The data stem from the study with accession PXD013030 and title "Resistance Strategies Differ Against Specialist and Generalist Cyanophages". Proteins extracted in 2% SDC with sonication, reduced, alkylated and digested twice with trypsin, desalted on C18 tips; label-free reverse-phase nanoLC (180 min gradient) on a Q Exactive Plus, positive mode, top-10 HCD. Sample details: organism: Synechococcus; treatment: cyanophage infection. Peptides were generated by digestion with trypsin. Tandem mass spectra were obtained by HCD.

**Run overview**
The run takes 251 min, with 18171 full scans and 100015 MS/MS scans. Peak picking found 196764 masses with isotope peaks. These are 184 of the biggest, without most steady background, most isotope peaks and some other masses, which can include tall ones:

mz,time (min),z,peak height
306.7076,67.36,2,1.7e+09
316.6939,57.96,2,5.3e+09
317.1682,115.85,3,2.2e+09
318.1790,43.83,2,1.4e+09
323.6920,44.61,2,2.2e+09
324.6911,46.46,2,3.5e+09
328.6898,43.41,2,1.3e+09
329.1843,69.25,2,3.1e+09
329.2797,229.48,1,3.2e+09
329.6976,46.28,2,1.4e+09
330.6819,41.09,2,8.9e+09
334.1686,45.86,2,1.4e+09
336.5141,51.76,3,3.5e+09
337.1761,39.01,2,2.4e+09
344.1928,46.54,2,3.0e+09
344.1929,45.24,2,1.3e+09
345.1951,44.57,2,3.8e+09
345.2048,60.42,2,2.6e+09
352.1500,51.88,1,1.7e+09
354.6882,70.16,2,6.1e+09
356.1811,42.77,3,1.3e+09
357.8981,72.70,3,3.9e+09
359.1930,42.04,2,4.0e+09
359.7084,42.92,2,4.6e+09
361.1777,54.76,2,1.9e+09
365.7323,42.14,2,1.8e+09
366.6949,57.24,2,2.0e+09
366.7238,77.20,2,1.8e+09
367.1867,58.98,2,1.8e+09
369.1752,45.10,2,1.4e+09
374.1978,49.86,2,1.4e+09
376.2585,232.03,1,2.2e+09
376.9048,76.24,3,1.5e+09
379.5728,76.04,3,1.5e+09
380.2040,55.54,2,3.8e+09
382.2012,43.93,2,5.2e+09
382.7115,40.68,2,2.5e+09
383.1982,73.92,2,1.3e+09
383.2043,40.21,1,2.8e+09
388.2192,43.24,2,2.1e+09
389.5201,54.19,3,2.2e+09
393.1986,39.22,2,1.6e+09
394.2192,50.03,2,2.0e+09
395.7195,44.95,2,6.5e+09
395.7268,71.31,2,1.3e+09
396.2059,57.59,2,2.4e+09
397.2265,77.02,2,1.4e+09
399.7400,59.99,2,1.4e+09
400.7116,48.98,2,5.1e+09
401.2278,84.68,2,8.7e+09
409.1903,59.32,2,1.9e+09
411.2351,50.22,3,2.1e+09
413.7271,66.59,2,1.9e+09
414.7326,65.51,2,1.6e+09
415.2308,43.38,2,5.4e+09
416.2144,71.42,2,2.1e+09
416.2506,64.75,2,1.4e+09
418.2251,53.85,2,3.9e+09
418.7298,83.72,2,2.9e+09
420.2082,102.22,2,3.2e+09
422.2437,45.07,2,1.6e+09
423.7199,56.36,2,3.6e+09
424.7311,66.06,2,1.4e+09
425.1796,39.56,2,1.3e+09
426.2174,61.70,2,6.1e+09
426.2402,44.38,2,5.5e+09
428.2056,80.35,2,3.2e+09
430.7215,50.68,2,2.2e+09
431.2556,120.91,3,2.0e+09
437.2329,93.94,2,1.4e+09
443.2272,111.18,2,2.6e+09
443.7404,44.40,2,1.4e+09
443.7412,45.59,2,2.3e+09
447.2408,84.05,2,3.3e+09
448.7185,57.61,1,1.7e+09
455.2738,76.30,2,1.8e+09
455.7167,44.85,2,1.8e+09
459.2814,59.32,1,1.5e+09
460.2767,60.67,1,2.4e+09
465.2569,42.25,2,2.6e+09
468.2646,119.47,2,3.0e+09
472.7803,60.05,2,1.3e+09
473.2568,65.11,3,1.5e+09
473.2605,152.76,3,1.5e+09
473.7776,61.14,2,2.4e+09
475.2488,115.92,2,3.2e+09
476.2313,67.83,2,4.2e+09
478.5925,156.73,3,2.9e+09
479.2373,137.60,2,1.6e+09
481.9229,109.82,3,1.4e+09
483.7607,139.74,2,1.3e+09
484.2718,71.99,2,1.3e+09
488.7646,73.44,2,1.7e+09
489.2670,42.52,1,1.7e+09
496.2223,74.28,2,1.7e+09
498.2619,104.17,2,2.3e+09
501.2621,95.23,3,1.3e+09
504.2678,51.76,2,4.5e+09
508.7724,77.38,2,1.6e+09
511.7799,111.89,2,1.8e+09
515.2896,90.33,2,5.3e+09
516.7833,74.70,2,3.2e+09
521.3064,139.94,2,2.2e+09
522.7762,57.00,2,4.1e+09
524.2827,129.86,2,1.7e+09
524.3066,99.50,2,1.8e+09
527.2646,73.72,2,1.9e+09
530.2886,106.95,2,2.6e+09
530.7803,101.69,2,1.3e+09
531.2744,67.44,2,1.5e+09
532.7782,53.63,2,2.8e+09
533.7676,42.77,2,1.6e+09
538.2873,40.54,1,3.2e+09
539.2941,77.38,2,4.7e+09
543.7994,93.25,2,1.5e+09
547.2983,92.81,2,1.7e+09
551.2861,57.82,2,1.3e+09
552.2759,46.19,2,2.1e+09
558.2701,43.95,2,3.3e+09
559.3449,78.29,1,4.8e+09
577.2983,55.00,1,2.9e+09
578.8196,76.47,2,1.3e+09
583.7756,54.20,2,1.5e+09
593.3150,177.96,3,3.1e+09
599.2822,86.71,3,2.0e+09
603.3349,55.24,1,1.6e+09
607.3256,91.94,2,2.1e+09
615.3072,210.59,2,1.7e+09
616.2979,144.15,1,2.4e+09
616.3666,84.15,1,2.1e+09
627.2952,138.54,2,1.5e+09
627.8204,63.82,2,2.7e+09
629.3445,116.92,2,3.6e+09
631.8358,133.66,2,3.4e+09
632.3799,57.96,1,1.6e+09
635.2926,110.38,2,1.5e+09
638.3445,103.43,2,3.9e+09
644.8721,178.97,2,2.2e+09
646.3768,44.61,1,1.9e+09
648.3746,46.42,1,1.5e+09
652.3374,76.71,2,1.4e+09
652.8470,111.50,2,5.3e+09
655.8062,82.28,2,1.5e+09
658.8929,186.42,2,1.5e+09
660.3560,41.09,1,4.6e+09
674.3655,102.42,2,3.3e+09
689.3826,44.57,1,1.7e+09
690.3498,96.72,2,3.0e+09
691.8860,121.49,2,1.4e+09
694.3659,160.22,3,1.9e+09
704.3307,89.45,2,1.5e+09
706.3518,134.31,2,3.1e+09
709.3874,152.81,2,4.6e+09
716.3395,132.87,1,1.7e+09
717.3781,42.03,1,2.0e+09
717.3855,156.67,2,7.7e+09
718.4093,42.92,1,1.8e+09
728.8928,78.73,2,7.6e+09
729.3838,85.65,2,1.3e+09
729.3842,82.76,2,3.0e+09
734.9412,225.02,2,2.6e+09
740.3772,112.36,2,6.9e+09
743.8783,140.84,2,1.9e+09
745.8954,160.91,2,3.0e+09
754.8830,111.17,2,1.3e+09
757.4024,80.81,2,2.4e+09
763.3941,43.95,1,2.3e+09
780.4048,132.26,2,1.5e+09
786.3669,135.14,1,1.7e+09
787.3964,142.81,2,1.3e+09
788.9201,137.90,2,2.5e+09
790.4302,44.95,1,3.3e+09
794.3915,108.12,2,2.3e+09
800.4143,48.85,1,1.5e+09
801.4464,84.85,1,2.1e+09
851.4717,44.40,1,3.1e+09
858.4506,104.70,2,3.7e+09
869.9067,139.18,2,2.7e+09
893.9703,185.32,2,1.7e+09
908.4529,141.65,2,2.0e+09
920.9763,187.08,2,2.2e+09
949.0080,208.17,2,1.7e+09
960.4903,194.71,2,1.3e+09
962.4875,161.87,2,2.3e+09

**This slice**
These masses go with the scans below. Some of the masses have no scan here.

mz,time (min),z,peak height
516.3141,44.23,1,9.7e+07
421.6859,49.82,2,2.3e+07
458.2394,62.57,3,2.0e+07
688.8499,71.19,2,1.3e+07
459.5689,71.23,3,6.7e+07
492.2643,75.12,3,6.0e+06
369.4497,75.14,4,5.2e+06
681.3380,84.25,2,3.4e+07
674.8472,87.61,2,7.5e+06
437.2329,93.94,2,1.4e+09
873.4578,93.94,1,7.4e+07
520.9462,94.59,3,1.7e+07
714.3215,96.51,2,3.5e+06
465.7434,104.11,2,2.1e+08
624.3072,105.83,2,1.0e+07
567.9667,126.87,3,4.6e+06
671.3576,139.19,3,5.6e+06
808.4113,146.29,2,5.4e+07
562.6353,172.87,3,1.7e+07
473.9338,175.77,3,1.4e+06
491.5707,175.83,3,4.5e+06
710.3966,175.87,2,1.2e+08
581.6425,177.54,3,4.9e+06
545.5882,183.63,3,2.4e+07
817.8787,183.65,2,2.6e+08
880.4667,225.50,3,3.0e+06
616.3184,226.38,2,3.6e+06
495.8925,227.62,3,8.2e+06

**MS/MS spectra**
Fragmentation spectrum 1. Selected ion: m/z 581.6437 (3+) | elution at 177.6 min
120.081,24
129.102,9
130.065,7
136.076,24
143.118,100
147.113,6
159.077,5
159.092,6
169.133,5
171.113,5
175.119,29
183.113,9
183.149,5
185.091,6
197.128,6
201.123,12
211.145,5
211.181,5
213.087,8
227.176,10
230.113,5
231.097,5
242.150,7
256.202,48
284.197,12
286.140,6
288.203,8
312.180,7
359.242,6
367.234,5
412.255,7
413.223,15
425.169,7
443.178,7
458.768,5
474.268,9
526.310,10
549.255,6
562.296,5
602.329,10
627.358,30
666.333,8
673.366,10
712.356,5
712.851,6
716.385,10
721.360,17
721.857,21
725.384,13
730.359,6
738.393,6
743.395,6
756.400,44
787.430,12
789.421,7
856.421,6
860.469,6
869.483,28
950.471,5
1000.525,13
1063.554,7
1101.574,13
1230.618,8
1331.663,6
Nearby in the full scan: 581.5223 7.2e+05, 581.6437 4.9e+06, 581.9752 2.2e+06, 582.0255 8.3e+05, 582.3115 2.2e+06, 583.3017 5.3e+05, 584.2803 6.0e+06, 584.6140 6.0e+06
Best match: (+57.02)-ILQTETMIETLTHR
Confidence in the match: 0.90
Annotated peaks: y(1) at 175.119, y(2) at 312.180, y(3) at 413.223, y(4) at 526.310, y(5) at 627.358, y(6) at 756.400, y(7) at 869.483, y(8) at 1000.525, y(9) at 1101.574, y(10) at 1230.618, y(11) at 1331.663, y(11)++ at 666.333, y(12)++ at 730.359, b(1) at 171.113, b(2) at 284.197, b(3) at 412.255, b(6) at 743.395, y(6)-H2O at 738.393, y(12)-H2O++ at 721.360, y(12)-NH3++ at 721.857, b(6)-H2O at 725.384, b(7)-H2O at 856.421, a(1) at 143.118, a(2) at 256.202, internal-TE-H2O at 213.087, internal-QT at 230.113, internal-TE at 231.097, internal-LQ at 242.150

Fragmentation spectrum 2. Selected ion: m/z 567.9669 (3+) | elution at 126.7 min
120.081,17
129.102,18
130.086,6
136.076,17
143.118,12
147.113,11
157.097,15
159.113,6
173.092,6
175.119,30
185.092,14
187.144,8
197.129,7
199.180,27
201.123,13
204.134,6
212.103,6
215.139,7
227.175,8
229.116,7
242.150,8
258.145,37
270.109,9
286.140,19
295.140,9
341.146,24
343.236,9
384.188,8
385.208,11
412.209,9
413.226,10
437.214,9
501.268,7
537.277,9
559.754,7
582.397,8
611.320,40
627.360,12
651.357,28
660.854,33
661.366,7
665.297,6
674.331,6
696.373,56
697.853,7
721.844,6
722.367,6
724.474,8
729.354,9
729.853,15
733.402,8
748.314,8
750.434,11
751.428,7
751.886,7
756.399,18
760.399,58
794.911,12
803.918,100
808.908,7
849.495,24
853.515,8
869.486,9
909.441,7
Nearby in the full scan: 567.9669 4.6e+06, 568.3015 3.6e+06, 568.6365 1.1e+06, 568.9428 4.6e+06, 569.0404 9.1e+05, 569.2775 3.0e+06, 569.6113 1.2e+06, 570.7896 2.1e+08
Relative to scan 1, this peptide measures about 41.03 Da lighter. The peaks in common include scan 1's y(1), y(3), y(5), y(6) and y(7).
Best match: ILQTETM(+15.99)IETLTHR
Confidence in the match: 0.99
Annotated peaks: y(1) at 175.119, y(3) at 413.226, y(5) at 627.360, y(6) at 756.399, y(7) at 869.486, y(11)++ at 674.331, y(13)++ at 794.911, b(2) at 227.175, y(12)-H2O++ at 729.354, y(12)-NH3++ at 729.853, a(2) at 199.180

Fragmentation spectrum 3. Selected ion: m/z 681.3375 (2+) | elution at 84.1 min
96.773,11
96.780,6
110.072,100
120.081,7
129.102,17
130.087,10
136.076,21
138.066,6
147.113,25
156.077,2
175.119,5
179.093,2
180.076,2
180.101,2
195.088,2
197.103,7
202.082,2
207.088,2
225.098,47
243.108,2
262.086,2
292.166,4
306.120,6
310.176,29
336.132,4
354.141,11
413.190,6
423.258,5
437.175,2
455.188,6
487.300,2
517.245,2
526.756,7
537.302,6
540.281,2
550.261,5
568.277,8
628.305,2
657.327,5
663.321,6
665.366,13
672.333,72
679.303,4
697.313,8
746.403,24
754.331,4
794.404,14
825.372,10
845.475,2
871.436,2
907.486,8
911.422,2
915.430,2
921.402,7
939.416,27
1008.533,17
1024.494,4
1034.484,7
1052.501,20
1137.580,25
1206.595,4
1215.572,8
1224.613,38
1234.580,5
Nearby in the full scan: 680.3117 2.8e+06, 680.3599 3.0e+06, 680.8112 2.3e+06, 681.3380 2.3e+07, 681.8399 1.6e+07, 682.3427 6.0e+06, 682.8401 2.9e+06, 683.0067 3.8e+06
Best match: not identified

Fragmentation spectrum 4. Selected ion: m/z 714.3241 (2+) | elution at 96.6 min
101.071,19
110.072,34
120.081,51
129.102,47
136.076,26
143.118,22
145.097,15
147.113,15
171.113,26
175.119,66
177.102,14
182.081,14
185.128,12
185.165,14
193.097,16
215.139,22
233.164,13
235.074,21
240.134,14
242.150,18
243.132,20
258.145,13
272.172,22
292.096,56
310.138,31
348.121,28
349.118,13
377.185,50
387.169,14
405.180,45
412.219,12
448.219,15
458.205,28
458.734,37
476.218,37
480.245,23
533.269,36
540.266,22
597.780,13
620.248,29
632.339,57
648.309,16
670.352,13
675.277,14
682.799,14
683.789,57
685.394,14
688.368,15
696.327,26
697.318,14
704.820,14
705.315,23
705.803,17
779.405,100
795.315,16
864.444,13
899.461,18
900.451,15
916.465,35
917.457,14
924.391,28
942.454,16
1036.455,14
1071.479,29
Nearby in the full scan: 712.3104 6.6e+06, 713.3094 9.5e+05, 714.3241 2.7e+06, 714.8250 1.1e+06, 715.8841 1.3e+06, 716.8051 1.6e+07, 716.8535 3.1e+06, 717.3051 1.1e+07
Best match: MTDYHFVAASER picked at isotope +1
Confidence in the match: 0.99
Annotated peaks: y(1) at 175.119, y(5) at 533.269, y(6) at 632.339, y(7) at 779.405, y(8) at 916.465, y(8)++ at 458.734, y(9)++ at 540.266, y(10)++ at 597.780, y(11)++ at 648.309, b(3) at 348.121, b(6) at 795.315, b(9) at 1036.455, prec-H2O++ at 704.820, prec-NH3++ at 705.315, internal-VAA at 242.150, immonium H at 110.072, immonium F at 120.081, immonium Y at 136.076

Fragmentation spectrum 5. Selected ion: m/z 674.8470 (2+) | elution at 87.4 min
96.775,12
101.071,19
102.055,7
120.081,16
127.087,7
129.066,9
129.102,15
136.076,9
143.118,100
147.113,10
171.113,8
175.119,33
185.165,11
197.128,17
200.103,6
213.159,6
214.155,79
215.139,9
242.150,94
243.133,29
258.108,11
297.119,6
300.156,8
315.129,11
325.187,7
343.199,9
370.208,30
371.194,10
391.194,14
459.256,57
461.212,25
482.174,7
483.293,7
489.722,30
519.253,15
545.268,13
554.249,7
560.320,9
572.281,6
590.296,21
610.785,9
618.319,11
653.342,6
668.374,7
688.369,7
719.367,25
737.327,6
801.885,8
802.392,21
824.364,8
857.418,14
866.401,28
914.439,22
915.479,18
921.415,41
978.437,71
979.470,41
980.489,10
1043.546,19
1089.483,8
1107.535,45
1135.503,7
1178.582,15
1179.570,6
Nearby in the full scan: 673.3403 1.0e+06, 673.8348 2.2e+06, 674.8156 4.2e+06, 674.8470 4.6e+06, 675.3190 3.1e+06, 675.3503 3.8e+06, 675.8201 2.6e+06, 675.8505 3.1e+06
Best match: (+57.02)-LAQLM(+15.99)TVQSER
Confidence in the match: 0.85
Next best: anything else (prob. 0.15)
Annotated peaks: y(1) at 175.119, y(3) at 391.194, y(4) at 519.253, y(5) at 618.319, y(6) at 719.367, y(7) at 866.401, y(9) at 1107.535, y(10) at 1178.582, b(1) at 171.113, b(2) at 242.150, b(3) at 370.208, b(4) at 483.293, y(9)-CH4SO at 1043.546, y(9)-H2O++ at 545.268, a(1) at 143.118, a(2) at 214.155, internal-AQ at 200.103, immonium Q at 101.071, immonium E at 102.055

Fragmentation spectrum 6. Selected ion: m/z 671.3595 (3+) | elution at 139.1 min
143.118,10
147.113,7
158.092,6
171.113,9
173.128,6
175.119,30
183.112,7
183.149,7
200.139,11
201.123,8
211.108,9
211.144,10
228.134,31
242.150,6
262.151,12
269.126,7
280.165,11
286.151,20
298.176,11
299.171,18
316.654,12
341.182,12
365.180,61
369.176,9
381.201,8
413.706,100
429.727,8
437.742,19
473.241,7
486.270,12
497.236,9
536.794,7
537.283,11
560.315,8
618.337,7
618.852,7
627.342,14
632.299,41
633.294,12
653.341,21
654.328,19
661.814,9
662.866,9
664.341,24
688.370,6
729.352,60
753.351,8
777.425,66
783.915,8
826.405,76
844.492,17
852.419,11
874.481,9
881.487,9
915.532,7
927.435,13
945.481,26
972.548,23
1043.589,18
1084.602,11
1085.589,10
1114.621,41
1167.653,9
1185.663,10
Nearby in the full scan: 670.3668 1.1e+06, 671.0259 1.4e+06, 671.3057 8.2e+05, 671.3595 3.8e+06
Best match: IDGLHQLPPLTPPPSGESR picked at isotope +1
Confidence in the match: 0.99
Annotated peaks: y(1) at 175.119, y(2) at 262.151, y(6) at 632.299, y(6)++ at 316.654, y(7) at 729.352, y(7)++ at 365.180, y(8) at 826.405, y(8)++ at 413.706, b(6) at 664.341, b(7) at 777.425, b(8) at 874.481, b(8)++ at 437.742, b(9)++ at 486.270, b(11) at 1185.663, y(1)-NH3 at 158.092, b(2)-H2O at 211.108, b(11)-H2O at 1167.653, a(2) at 201.123, internal-GL-CO at 143.118, internal-GL at 171.113, internal-LP-CO at 183.149, internal-LP at 211.144, internal-QL at 242.150

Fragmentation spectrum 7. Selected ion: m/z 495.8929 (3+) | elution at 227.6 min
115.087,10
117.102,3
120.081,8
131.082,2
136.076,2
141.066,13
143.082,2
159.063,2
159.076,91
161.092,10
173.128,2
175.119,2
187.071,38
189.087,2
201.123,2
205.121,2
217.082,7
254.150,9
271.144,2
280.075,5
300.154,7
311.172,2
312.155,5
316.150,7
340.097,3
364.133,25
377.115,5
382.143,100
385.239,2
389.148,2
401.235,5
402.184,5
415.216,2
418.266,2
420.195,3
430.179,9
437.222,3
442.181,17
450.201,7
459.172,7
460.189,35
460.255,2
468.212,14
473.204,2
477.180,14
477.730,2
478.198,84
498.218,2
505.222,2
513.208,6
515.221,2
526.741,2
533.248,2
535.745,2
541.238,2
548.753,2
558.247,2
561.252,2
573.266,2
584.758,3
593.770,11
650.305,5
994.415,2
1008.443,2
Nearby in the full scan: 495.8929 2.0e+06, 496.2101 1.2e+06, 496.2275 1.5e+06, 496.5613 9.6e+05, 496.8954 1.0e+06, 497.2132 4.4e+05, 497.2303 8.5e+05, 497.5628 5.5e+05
Best match: not identified

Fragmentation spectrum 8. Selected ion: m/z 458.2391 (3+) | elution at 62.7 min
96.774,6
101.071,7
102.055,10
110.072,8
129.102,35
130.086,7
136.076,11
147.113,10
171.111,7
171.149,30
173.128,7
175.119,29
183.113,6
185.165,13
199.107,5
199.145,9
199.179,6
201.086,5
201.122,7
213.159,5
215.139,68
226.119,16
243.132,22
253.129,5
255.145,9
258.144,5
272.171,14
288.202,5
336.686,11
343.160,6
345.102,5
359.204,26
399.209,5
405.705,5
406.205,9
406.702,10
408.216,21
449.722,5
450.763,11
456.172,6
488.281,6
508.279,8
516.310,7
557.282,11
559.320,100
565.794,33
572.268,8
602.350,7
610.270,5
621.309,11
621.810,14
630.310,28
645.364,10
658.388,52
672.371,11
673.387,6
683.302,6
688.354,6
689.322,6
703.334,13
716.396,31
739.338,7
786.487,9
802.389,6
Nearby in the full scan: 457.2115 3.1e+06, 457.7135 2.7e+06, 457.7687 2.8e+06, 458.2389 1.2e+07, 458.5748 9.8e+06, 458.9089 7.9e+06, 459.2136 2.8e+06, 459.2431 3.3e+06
Best match: LEDDNKVTVSPR
Confidence in the match: 0.99
Annotated peaks: y(1) at 175.119, y(2) at 272.171, y(3) at 359.204, y(5) at 559.320, y(6) at 658.388, y(7) at 786.487, y(8)++ at 450.763, y(9)++ at 508.279, y(10)++ at 565.794, y(11)++ at 630.310, b(2) at 243.132, y(2)-NH3 at 255.145, y(10)-NH3++ at 557.282, y(11)-H2O++ at 621.309, a(2) at 215.139, internal-VT-CO at 173.128, internal-VT-H2O at 183.113, internal-VT at 201.122, internal-DDN at 345.102, immonium E at 102.055, y(11)-H2O++ iso1 at 621.810

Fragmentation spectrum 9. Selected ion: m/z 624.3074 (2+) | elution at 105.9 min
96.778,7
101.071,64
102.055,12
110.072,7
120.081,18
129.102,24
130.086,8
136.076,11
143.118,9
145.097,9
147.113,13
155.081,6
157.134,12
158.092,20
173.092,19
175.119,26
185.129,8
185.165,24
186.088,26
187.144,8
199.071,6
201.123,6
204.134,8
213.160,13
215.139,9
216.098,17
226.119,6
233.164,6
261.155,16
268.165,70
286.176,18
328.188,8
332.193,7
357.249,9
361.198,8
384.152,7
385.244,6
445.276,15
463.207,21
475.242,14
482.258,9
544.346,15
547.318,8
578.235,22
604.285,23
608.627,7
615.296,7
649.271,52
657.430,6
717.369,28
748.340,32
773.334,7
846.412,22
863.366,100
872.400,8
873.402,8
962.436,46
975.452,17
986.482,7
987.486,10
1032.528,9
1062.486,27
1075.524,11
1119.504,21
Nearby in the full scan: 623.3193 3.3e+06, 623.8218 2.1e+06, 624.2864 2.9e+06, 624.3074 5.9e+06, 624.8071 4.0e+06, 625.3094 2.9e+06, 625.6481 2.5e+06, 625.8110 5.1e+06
Best match: ATLVDVADQC(+57.02)R
Confidence in the match: 0.99
Annotated peaks: y(1) at 175.119, y(3) at 463.207, y(4) at 578.235, y(5) at 649.271, y(6) at 748.340, y(7) at 863.366, y(8) at 962.436, y(9) at 1075.524, b(2) at 173.092, b(3) at 286.176, b(4) at 385.244, y(1)-NH3 at 158.092, b(2)-H2O at 155.081, b(3)-H2O at 268.165, b(5)-H2O at 482.258, a(2) at 145.097, a(4) at 357.249, prec-H2O++ at 615.296, internal-LV-CO at 185.165, internal-TL-CO at 187.144, internal-LV at 213.160, internal-TL at 215.139, internal-LVD at 328.188, immonium Q at 101.071

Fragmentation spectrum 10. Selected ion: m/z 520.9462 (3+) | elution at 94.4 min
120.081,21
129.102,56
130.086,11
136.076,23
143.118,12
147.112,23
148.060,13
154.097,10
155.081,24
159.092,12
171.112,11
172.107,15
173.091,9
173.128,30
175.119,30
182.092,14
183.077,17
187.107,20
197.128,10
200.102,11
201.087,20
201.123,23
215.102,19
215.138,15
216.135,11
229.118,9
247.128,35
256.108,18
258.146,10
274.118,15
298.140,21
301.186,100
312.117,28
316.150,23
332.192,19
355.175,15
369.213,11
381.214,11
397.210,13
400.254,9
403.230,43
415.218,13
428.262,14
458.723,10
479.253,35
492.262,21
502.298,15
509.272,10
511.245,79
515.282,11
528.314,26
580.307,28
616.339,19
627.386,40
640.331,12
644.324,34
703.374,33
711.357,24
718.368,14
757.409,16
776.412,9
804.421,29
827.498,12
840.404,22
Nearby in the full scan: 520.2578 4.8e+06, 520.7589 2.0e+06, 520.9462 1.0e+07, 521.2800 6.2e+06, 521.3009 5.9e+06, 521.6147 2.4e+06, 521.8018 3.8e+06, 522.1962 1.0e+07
Best match: SKLDAELTSNVAGQK
Confidence in the match: 0.99
Annotated peaks: y(1) at 147.112, y(3) at 332.192, y(4) at 403.230, y(5) at 502.298, y(6) at 616.339, y(7) at 703.374, y(8) at 804.421, b(2) at 216.135, b(5) at 515.282, b(5)++ at 258.146, b(6) at 644.324, b(7) at 757.409, y(1)-H2O at 129.102, y(1)-NH3 at 130.086, internal-AELT at 415.218

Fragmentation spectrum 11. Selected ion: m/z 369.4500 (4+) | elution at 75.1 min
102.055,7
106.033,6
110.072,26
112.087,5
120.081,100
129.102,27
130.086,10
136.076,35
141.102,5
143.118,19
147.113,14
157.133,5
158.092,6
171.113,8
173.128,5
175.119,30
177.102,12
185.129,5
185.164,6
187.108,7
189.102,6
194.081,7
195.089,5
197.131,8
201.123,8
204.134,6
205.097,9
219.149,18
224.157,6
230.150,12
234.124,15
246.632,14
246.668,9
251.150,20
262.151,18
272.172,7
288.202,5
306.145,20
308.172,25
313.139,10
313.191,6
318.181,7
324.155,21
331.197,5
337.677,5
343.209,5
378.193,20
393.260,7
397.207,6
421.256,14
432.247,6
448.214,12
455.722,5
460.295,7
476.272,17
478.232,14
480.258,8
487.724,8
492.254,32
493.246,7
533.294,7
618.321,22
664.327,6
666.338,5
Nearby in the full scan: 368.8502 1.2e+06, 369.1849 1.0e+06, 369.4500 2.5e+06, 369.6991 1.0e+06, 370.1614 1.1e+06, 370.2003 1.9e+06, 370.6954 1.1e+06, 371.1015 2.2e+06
Best match: LHGLVAEHGIGESR
Confidence in the match: 0.99
Annotated peaks: y(1) at 175.119, y(2) at 262.151, y(4) at 448.214, y(6) at 618.321, y(7)++ at 378.193, y(9)++ at 478.232, b(2) at 251.150, b(3) at 308.172, b(4) at 421.256, y(1)-NH3 at 158.092, a(4) at 393.260, immonium E at 102.055, immonium H at 110.072, immonium R-NH3 at 112.087

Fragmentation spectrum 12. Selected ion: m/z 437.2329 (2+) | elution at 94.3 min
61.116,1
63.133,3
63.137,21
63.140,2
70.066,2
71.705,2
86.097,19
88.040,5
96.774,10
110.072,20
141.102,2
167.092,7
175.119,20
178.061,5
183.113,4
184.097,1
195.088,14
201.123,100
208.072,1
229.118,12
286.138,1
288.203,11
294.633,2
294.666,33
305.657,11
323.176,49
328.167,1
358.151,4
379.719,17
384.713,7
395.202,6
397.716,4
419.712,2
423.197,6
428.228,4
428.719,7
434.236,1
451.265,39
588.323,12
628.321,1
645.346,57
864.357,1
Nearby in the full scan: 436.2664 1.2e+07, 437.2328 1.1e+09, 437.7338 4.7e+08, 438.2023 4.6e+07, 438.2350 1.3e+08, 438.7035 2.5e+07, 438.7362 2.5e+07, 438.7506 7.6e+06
Best match: DLGHYLR
Confidence in the match: 0.99
Annotated peaks: y(1) at 175.119, y(2) at 288.203, y(3) at 451.265, y(4) at 588.323, y(4)++ at 294.666, y(5) at 645.346, y(5)++ at 323.176, y(6)++ at 379.719, b(2) at 229.118, b(3) at 286.138, b(4) at 423.197, y(3)-NH3 at 434.236, y(5)-NH3 at 628.321, a(1) at 88.040, a(2) at 201.123, a(4) at 395.202, prec-H2O++ at 428.228, prec-NH3++ at 428.719, internal-GH-CO at 167.092, internal-GH at 195.088, internal-GHY at 358.151, immonium L/I at 86.097, immonium H at 110.072

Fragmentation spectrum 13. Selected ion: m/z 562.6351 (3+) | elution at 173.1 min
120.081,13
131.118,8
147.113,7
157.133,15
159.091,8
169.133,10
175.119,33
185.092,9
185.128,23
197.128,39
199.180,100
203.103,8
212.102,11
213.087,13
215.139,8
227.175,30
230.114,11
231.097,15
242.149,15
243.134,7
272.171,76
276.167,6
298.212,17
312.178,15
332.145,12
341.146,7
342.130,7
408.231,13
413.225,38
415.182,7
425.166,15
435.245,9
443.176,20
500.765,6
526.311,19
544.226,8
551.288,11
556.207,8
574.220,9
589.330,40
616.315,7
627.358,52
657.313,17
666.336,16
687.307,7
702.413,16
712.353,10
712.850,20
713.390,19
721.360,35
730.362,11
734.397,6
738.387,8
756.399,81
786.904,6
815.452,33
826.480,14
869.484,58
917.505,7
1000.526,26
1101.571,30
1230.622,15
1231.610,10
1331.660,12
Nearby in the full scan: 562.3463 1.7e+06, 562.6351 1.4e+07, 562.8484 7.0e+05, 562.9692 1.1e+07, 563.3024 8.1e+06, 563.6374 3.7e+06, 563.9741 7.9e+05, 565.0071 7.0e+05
Relative to scan 1, the neutral mass is about 57.03 Da lighter. The peaks in common include that scan's y(6), y(7), y(8), y(9), y(10), y(11), y(11)++ and y(12)++. Moved by the same mass: that scan's b(2) to 227.175.
Best match: ILQTETMIETLTHR
Confidence in the match: 0.99
Annotated peaks: y(1) at 175.119, y(2) at 312.178, y(3) at 413.225, y(4) at 526.311, y(5) at 627.358, y(6) at 756.399, y(7) at 869.484, y(7)++ at 435.245, y(8) at 1000.526, y(8)++ at 500.765, y(9) at 1101.571, y(9)++ at 551.288, y(10) at 1230.622, y(11) at 1331.660, y(11)++ at 666.336, y(12)++ at 730.362, y(13)++ at 786.904, b(2) at 227.175, y(6)-H2O at 738.387, y(12)-H2O++ at 721.360, a(2) at 199.180, internal-TL-H2O at 197.128, internal-TE-CO at 203.103, internal-QT-H2O at 212.102, internal-TE-H2O at 213.087, internal-TL at 215.139, internal-QT at 230.114, internal-TE at 231.097, internal-LQ at 242.149, internal-IE at 243.134, internal-TET at 332.145

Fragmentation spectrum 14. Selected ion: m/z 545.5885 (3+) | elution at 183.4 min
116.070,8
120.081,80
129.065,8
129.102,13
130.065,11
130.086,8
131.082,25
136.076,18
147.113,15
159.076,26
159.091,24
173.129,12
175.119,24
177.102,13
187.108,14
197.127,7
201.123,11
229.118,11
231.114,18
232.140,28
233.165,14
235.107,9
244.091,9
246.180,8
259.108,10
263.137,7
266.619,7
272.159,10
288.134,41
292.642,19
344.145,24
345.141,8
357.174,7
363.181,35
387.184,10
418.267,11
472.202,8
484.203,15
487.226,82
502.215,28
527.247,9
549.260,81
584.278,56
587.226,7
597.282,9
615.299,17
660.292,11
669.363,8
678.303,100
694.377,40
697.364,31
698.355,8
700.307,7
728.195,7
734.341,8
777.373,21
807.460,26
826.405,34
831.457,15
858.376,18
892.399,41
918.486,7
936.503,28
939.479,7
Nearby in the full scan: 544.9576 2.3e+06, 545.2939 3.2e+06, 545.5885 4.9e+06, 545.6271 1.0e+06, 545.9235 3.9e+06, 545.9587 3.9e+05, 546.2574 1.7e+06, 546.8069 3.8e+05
Best match: SAIDDLQDVEWMGR
Confidence in the match: 0.99
Annotated peaks: y(1) at 175.119, y(2) at 232.140, y(3) at 363.181, y(4) at 549.260, y(5) at 678.303, y(6) at 777.373, y(7) at 892.399, b(2) at 159.076, b(3) at 272.159, b(4) at 387.184, b(5) at 502.215, b(6) at 615.299, b(8) at 858.376, y(4)-NH3++ at 266.619, y(5)-H2O at 660.292, b(5)-H2O at 484.203, b(6)-H2O at 597.282, a(2) at 131.082, internal-IDD at 344.145, internal-DLQ at 357.174, internal-DDLQ at 472.202, immonium W at 159.091

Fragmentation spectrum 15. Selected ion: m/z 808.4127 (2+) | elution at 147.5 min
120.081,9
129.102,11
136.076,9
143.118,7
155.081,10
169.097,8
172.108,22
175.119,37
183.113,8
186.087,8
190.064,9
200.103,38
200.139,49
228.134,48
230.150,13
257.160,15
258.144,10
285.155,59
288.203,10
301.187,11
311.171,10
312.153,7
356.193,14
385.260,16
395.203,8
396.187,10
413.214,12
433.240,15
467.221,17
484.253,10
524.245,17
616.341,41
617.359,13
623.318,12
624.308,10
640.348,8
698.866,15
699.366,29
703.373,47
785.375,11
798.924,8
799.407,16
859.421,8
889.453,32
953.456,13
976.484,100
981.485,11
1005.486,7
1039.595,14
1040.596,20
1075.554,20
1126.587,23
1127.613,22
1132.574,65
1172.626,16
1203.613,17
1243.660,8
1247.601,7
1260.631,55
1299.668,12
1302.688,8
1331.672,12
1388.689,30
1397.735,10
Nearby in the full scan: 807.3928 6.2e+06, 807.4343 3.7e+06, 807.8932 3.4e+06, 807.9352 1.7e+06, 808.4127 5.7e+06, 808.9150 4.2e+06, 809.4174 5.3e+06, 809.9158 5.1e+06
Best match: NLGAGAGVSWSPSSGLR
Confidence in the match: 0.99
Annotated peaks: y(1) at 175.119, y(2) at 288.203, y(6) at 616.341, y(7) at 703.373, y(8) at 889.453, y(9) at 976.484, y(10) at 1075.554, y(11) at 1132.574, y(12) at 1203.613, y(13) at 1260.631, y(14) at 1331.672, y(15) at 1388.689, b(2) at 228.134, b(3) at 285.155, b(4) at 356.193, b(5) at 413.214, b(6) at 484.253, b(5)-H2O at 395.203, b(5)-NH3 at 396.187, b(6)-NH3 at 467.221, b(7)-NH3 at 524.245, b(8)-NH3 at 623.318, a(2) at 200.139, a(3) at 257.160, prec-H2O++ at 799.407, internal-GAG at 186.087, internal-AGA at 200.103, internal-SGL at 258.144

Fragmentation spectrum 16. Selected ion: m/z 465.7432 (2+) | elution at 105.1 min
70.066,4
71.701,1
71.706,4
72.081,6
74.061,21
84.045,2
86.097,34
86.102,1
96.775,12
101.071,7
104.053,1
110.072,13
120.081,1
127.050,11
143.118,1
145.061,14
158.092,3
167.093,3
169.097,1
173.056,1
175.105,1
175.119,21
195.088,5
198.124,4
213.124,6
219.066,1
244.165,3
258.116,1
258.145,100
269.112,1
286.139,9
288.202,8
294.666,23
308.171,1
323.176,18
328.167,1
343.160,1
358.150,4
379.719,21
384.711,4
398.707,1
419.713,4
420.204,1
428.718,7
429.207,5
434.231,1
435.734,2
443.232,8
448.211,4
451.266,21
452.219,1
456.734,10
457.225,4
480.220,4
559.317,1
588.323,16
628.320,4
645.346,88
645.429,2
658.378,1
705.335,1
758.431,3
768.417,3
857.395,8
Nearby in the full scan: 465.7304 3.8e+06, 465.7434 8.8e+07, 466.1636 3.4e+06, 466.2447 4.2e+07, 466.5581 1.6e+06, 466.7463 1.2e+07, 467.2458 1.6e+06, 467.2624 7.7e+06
Relative to scan 12, the neutral mass is about 57.02 Da heavier. Shared peaks include that scan's y(1), y(2), y(3), y(4), y(4)++, y(5), y(5)++ and y(6)++. Moved by the same mass: scan 12's b(2) to 286.139, b(3) to 343.160, b(4) to 480.220.
Best match: (+57.02)-DLGHYLR
Confidence in the match: 0.75
Next best: D(+57.02)LGHYLR (prob. 0.10)
Annotated peaks, taking the likeliest candidate: y(1) at 175.119, y(2) at 288.202, y(3) at 451.266, y(4) at 588.323, y(4)++ at 294.666, y(5) at 645.346, y(5)++ at 323.176, y(6) at 758.431, y(6)++ at 379.719, b(1) at 173.056, b(2) at 286.139, b(3) at 343.160, b(4) at 480.220, y(1)-NH3 at 158.092, y(5)-NH3 at 628.320, a(1) at 145.061, a(2) at 258.145, prec-H2O++ at 456.734, prec-NH3++ at 457.225, internal-GH-CO at 167.093, internal-GH at 195.088, internal-LGH at 308.171, internal-GHY at 358.150, immonium L/I at 86.097, immonium H at 110.072

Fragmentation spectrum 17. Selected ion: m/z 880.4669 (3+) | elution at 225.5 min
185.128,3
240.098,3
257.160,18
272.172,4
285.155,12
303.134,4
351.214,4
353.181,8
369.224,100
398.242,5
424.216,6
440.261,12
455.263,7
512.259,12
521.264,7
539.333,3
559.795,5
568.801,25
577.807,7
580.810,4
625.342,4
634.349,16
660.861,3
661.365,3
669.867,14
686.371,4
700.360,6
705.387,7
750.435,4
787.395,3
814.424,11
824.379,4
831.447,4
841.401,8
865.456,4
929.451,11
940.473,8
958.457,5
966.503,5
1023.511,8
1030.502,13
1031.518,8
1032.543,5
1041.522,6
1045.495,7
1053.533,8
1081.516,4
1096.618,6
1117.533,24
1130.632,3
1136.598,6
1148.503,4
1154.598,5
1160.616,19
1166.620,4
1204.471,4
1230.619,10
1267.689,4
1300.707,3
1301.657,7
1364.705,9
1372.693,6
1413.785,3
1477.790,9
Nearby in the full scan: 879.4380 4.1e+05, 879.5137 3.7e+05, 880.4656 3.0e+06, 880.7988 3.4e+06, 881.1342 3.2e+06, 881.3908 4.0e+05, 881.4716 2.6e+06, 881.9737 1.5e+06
Best match: QQLAEDGVVTILAAISTDGAM(+15.99)VAPPR
Confidence in the match: 0.90
Annotated peaks: y(2) at 272.172, y(3) at 369.224, y(4) at 440.261, y(5) at 539.333, y(6) at 686.371, y(8) at 814.424, y(9) at 929.451, y(10) at 1030.502, y(11) at 1117.533, y(12) at 1230.619, y(13) at 1301.657, y(14) at 1372.693, b(8) at 841.401, b(9) at 940.473, b(10) at 1041.522, b(11) at 1154.598, b(12) at 1267.689, y(3)-H2O at 351.214, y(9)-CH4SO at 865.456, y(10)-CH4SO at 966.503, y(11)-CH4SO at 1053.533, y(12)-CH4SO at 1166.620, b(2)-NH3 at 240.098, b(3)-NH3 at 353.181, b(4)-NH3 at 424.216, b(8)-NH3 at 824.379, b(10)-H2O at 1023.511, b(11)-H2O at 1136.598, internal-LA at 185.128

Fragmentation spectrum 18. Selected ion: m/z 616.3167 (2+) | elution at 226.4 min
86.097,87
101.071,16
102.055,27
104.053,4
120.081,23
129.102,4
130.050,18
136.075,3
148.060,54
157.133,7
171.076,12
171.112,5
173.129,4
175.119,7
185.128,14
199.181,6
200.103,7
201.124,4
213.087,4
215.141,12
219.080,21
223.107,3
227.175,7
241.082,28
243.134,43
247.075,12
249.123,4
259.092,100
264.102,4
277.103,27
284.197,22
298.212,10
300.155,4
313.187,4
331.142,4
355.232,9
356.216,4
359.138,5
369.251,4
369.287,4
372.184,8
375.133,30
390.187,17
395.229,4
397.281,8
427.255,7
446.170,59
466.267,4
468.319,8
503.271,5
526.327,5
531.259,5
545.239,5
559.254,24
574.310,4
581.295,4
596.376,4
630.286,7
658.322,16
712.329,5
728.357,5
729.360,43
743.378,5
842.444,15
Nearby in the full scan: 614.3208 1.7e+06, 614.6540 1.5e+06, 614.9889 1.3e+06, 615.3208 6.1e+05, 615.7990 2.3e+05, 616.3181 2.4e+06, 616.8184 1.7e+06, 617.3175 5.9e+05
Best match: DMQAIVALLEE
Confidence in the match: 0.99
Annotated peaks: y(1) at 148.060, y(2) at 277.103, y(3) at 390.187, y(4) at 503.271, y(5) at 574.310, b(2) at 247.075, b(3) at 375.133, b(4) at 446.170, b(5) at 559.254, b(6) at 658.322, b(7) at 729.360, b(8) at 842.444, y(1)-H2O at 130.050, y(2)-H2O at 259.092, b(7)-NH3 at 712.329, a(2) at 219.080, a(5) at 531.259, internal-AI-CO at 157.133, internal-VA at 171.112, internal-AI at 185.128, internal-LL-CO at 199.181, internal-QA at 200.103, internal-LE-CO at 215.141, internal-LL at 227.175, internal-LE at 243.134, internal-AIV at 284.197, internal-ALL at 298.212, internal-QAI at 313.187, internal-MQA at 331.142, internal-AIVA at 355.232, internal-LLE at 356.216, internal-IVAL at 397.281, internal-ALLE at 427.255, immonium L/I at 86.097, immonium Q at 101.071, immonium E at 102.055, immonium M at 104.053

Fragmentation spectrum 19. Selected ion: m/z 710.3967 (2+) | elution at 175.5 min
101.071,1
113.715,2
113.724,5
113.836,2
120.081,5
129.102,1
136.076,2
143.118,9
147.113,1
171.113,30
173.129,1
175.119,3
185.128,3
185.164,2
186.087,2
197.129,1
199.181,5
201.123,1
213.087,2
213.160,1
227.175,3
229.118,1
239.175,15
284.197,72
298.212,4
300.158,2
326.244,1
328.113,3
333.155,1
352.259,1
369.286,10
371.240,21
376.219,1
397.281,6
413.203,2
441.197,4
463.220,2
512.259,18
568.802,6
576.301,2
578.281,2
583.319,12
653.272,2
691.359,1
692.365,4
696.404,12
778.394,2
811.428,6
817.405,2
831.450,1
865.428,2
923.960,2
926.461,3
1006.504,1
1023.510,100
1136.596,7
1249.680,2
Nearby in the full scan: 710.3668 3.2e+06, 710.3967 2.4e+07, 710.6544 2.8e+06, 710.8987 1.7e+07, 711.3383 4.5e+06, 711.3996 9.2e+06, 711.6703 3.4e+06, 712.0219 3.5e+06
Best match: VALLPDDLPDPVR
Confidence in the match: 0.99
Annotated peaks: y(1) at 175.119, y(3) at 371.240, y(5) at 583.319, y(6) at 696.404, y(7) at 811.428, y(8) at 926.461, y(9) at 1023.510, y(9)++ at 512.259, y(10) at 1136.596, y(10)++ at 568.802, y(11) at 1249.680, b(2) at 171.113, b(3) at 284.197, b(4) at 397.281, a(2) at 143.118, a(4) at 369.286, internal-AL at 185.128, internal-PV at 197.129, internal-LL-CO at 199.181, internal-DL-CO at 201.123, internal-PD at 213.087, internal-LL at 227.175, internal-DL at 229.118, internal-ALL at 298.212, internal-PDD at 328.113, internal-LPDD at 441.197

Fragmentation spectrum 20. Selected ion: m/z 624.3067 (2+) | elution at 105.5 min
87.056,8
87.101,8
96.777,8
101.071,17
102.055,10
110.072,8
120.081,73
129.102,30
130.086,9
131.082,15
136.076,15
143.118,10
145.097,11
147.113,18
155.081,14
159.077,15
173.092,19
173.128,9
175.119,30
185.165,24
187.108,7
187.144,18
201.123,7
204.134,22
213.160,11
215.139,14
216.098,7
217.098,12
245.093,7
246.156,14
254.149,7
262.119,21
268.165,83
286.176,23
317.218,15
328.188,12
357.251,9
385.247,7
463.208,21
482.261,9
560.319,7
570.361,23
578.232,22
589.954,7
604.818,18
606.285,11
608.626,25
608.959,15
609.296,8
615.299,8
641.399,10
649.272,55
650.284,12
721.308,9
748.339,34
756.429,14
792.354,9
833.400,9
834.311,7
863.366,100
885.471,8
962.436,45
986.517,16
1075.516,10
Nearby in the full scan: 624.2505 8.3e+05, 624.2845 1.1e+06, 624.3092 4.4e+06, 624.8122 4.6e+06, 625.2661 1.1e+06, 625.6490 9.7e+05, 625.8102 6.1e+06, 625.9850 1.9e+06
Same precursor as scan 9 and at about the same time. Shared peaks include that scan's y(1), y(3), y(4), y(5), y(6), y(7), y(8) and y(9).
Best match: ATLVDVADQC(+57.02)R
Confidence in the match: 0.99
Annotated peaks: y(1) at 175.119, y(3) at 463.208, y(4) at 578.232, y(5) at 649.272, y(6) at 748.339, y(7) at 863.366, y(8) at 962.436, y(9) at 1075.516, b(2) at 173.092, b(3) at 286.176, b(4) at 385.247, b(2)-H2O at 155.081, b(3)-H2O at 268.165, b(5)-H2O at 482.261, a(2) at 145.097, a(4) at 357.251, prec-H2O++ at 615.299, internal-LV-CO at 185.165, internal-TL-CO at 187.144, internal-LV at 213.160, internal-TL at 215.139, internal-LVD at 328.188, immonium Q at 101.071

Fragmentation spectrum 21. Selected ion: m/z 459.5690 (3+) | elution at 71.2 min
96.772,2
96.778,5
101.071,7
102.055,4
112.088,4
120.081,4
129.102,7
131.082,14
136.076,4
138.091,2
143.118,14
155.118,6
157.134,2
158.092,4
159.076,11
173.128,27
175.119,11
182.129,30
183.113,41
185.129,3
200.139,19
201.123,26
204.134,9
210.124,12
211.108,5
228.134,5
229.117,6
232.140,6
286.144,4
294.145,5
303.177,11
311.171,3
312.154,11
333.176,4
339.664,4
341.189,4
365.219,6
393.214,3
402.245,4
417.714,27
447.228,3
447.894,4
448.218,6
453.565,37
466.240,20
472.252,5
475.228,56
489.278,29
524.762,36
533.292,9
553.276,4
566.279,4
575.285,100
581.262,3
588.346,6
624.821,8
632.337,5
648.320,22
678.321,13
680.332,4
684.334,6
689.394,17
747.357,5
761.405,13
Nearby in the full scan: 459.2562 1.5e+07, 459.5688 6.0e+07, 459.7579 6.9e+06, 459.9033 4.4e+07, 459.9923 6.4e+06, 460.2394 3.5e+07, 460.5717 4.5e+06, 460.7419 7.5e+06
Best match: QVTVDRPDYAGR
Confidence in the match: 0.99
Annotated peaks: y(1) at 175.119, y(2) at 232.140, y(3) at 303.177, y(4) at 466.240, y(5) at 581.262, y(6) at 678.321, y(6)++ at 339.664, y(7)++ at 417.714, y(8)++ at 475.228, y(9)++ at 524.762, y(10)++ at 575.285, y(11)++ at 624.821, b(2) at 228.134, y(1)-NH3 at 158.092, y(10)-H2O++ at 566.279, b(2)-H2O at 210.124, b(2)-NH3 at 211.108, b(3)-H2O at 311.171, b(3)-NH3 at 312.154, b(6)-H2O++ at 341.189, b(8)-H2O++ at 447.228, a(1) at 101.071, a(2) at 200.139, prec-H2O+++ at 453.565, internal-VT-CO at 173.128, internal-VT-H2O at 183.113, internal-VT at 201.123, internal-TVDR at 472.252, immonium R-NH3 at 112.088, immonium Y at 136.076

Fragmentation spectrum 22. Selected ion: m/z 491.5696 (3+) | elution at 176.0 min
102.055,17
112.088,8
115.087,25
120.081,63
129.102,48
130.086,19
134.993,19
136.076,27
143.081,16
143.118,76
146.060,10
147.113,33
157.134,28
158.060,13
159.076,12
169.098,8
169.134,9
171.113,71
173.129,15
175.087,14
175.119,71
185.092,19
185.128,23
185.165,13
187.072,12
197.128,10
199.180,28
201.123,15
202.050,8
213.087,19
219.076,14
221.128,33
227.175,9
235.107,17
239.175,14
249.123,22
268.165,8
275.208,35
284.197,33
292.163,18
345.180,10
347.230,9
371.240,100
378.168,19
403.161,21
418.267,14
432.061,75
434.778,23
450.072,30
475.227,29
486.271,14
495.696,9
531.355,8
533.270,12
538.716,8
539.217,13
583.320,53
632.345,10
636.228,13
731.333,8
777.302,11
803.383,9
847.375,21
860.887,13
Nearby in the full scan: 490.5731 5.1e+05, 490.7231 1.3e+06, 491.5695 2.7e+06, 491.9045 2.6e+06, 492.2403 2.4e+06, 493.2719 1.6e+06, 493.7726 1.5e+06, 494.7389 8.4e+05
Against scan 19, this peptide measures about 52.91 Da heavier. The peaks in common include scan 19's b(2), b(3), y(1), y(3) and y(5). Moved by the same mass, divided by the ion's charge: that scan's y(9)++ to 538.716.
Best match: VALLPDDLPDPVR + an iron(III) ion in place of three protons (+52.911 Da) (site open)
Confidence in the match: 0.90
Annotated peaks: y(1) at 175.119, y(3) at 371.240, y(4) at 486.271, y(5) at 583.320, y(5)++ at 292.163, y(9)++ at 538.716, b(2) at 171.113, b(3) at 284.197, b(7) at 777.302, a(2) at 143.118, immonium R-NH3 at 112.088

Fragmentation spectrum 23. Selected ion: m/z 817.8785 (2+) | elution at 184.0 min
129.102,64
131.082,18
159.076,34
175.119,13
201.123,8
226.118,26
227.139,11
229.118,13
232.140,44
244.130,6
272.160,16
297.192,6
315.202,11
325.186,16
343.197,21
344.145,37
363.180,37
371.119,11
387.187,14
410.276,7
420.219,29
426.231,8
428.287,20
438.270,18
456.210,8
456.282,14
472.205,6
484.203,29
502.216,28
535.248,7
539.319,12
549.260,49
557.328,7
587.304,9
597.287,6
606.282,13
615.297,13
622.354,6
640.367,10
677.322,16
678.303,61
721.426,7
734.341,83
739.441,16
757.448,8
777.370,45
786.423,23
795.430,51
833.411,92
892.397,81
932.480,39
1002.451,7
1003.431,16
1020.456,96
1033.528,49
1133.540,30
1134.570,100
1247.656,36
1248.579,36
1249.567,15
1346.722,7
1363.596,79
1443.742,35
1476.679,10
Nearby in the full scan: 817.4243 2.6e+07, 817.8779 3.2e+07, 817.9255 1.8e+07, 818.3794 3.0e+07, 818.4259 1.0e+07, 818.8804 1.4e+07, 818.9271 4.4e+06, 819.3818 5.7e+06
Same neutral mass as scan 14, at another charge. Recurring here: scan 14's b(6), y(1), y(2), y(3), y(4), y(5), y(6) and y(7).
Best match: SAIDDLQDVEWMGR
Confidence in the match: 0.99
Annotated peaks: y(1) at 175.119, y(2) at 232.140, y(3) at 363.180, y(4) at 549.260, y(5) at 678.303, y(6) at 777.370, y(7) at 892.397, y(8) at 1020.456, y(9) at 1133.540, y(11) at 1363.596, y(12) at 1476.679, b(2) at 159.076, b(3) at 272.160, b(4) at 387.187, b(5) at 502.216, b(6) at 615.297, y(8)-H2O at 1002.451, y(8)-NH3 at 1003.431, b(5)-H2O at 484.203, b(6)-H2O at 597.287, a(2) at 131.082, a(6) at 587.304, internal-ID-CO at 201.123, internal-ID at 229.118, internal-IDD at 344.145, internal-DDLQ at 472.205

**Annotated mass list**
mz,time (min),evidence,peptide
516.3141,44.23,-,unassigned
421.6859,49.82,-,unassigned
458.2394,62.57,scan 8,LEDDNKVTVSPR
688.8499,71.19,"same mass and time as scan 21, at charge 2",QVTVDRPDYAGR
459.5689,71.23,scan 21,QVTVDRPDYAGR
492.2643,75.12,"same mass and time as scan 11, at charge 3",LHGLVAEHGIGESR
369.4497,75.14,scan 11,LHGLVAEHGIGESR
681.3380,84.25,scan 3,unassigned
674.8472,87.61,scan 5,(+57.02)-LAQLM(+15.99)TVQSER
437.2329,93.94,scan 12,DLGHYLR
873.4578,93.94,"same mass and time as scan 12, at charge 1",DLGHYLR
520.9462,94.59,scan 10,SKLDAELTSNVAGQK
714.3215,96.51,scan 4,MTDYHFVAASER picked at isotope +1
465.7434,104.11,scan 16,(+57.02)-DLGHYLR (site uncertain)
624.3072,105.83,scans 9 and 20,ATLVDVADQC(+57.02)R
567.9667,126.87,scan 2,ILQTETM(+15.99)IETLTHR
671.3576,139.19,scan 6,IDGLHQLPPLTPPPSGESR picked at isotope +1
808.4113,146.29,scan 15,NLGAGAGVSWSPSSGLR
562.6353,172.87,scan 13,ILQTETMIETLTHR
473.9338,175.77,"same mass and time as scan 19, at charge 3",VALLPDDLPDPVR
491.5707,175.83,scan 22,"VALLPDDLPDPVR and an iron(III) ion in place of three protons (+52.911 Da), position not fixed by the fragments"
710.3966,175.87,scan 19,VALLPDDLPDPVR
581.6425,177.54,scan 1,(+57.02)-ILQTETMIETLTHR
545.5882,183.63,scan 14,SAIDDLQDVEWMGR
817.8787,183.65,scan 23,SAIDDLQDVEWMGR
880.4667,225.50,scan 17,QQLAEDGVVTILAAISTDGAM(+15.99)VAPPR
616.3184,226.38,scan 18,DMQAIVALLEE
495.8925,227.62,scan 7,unassigned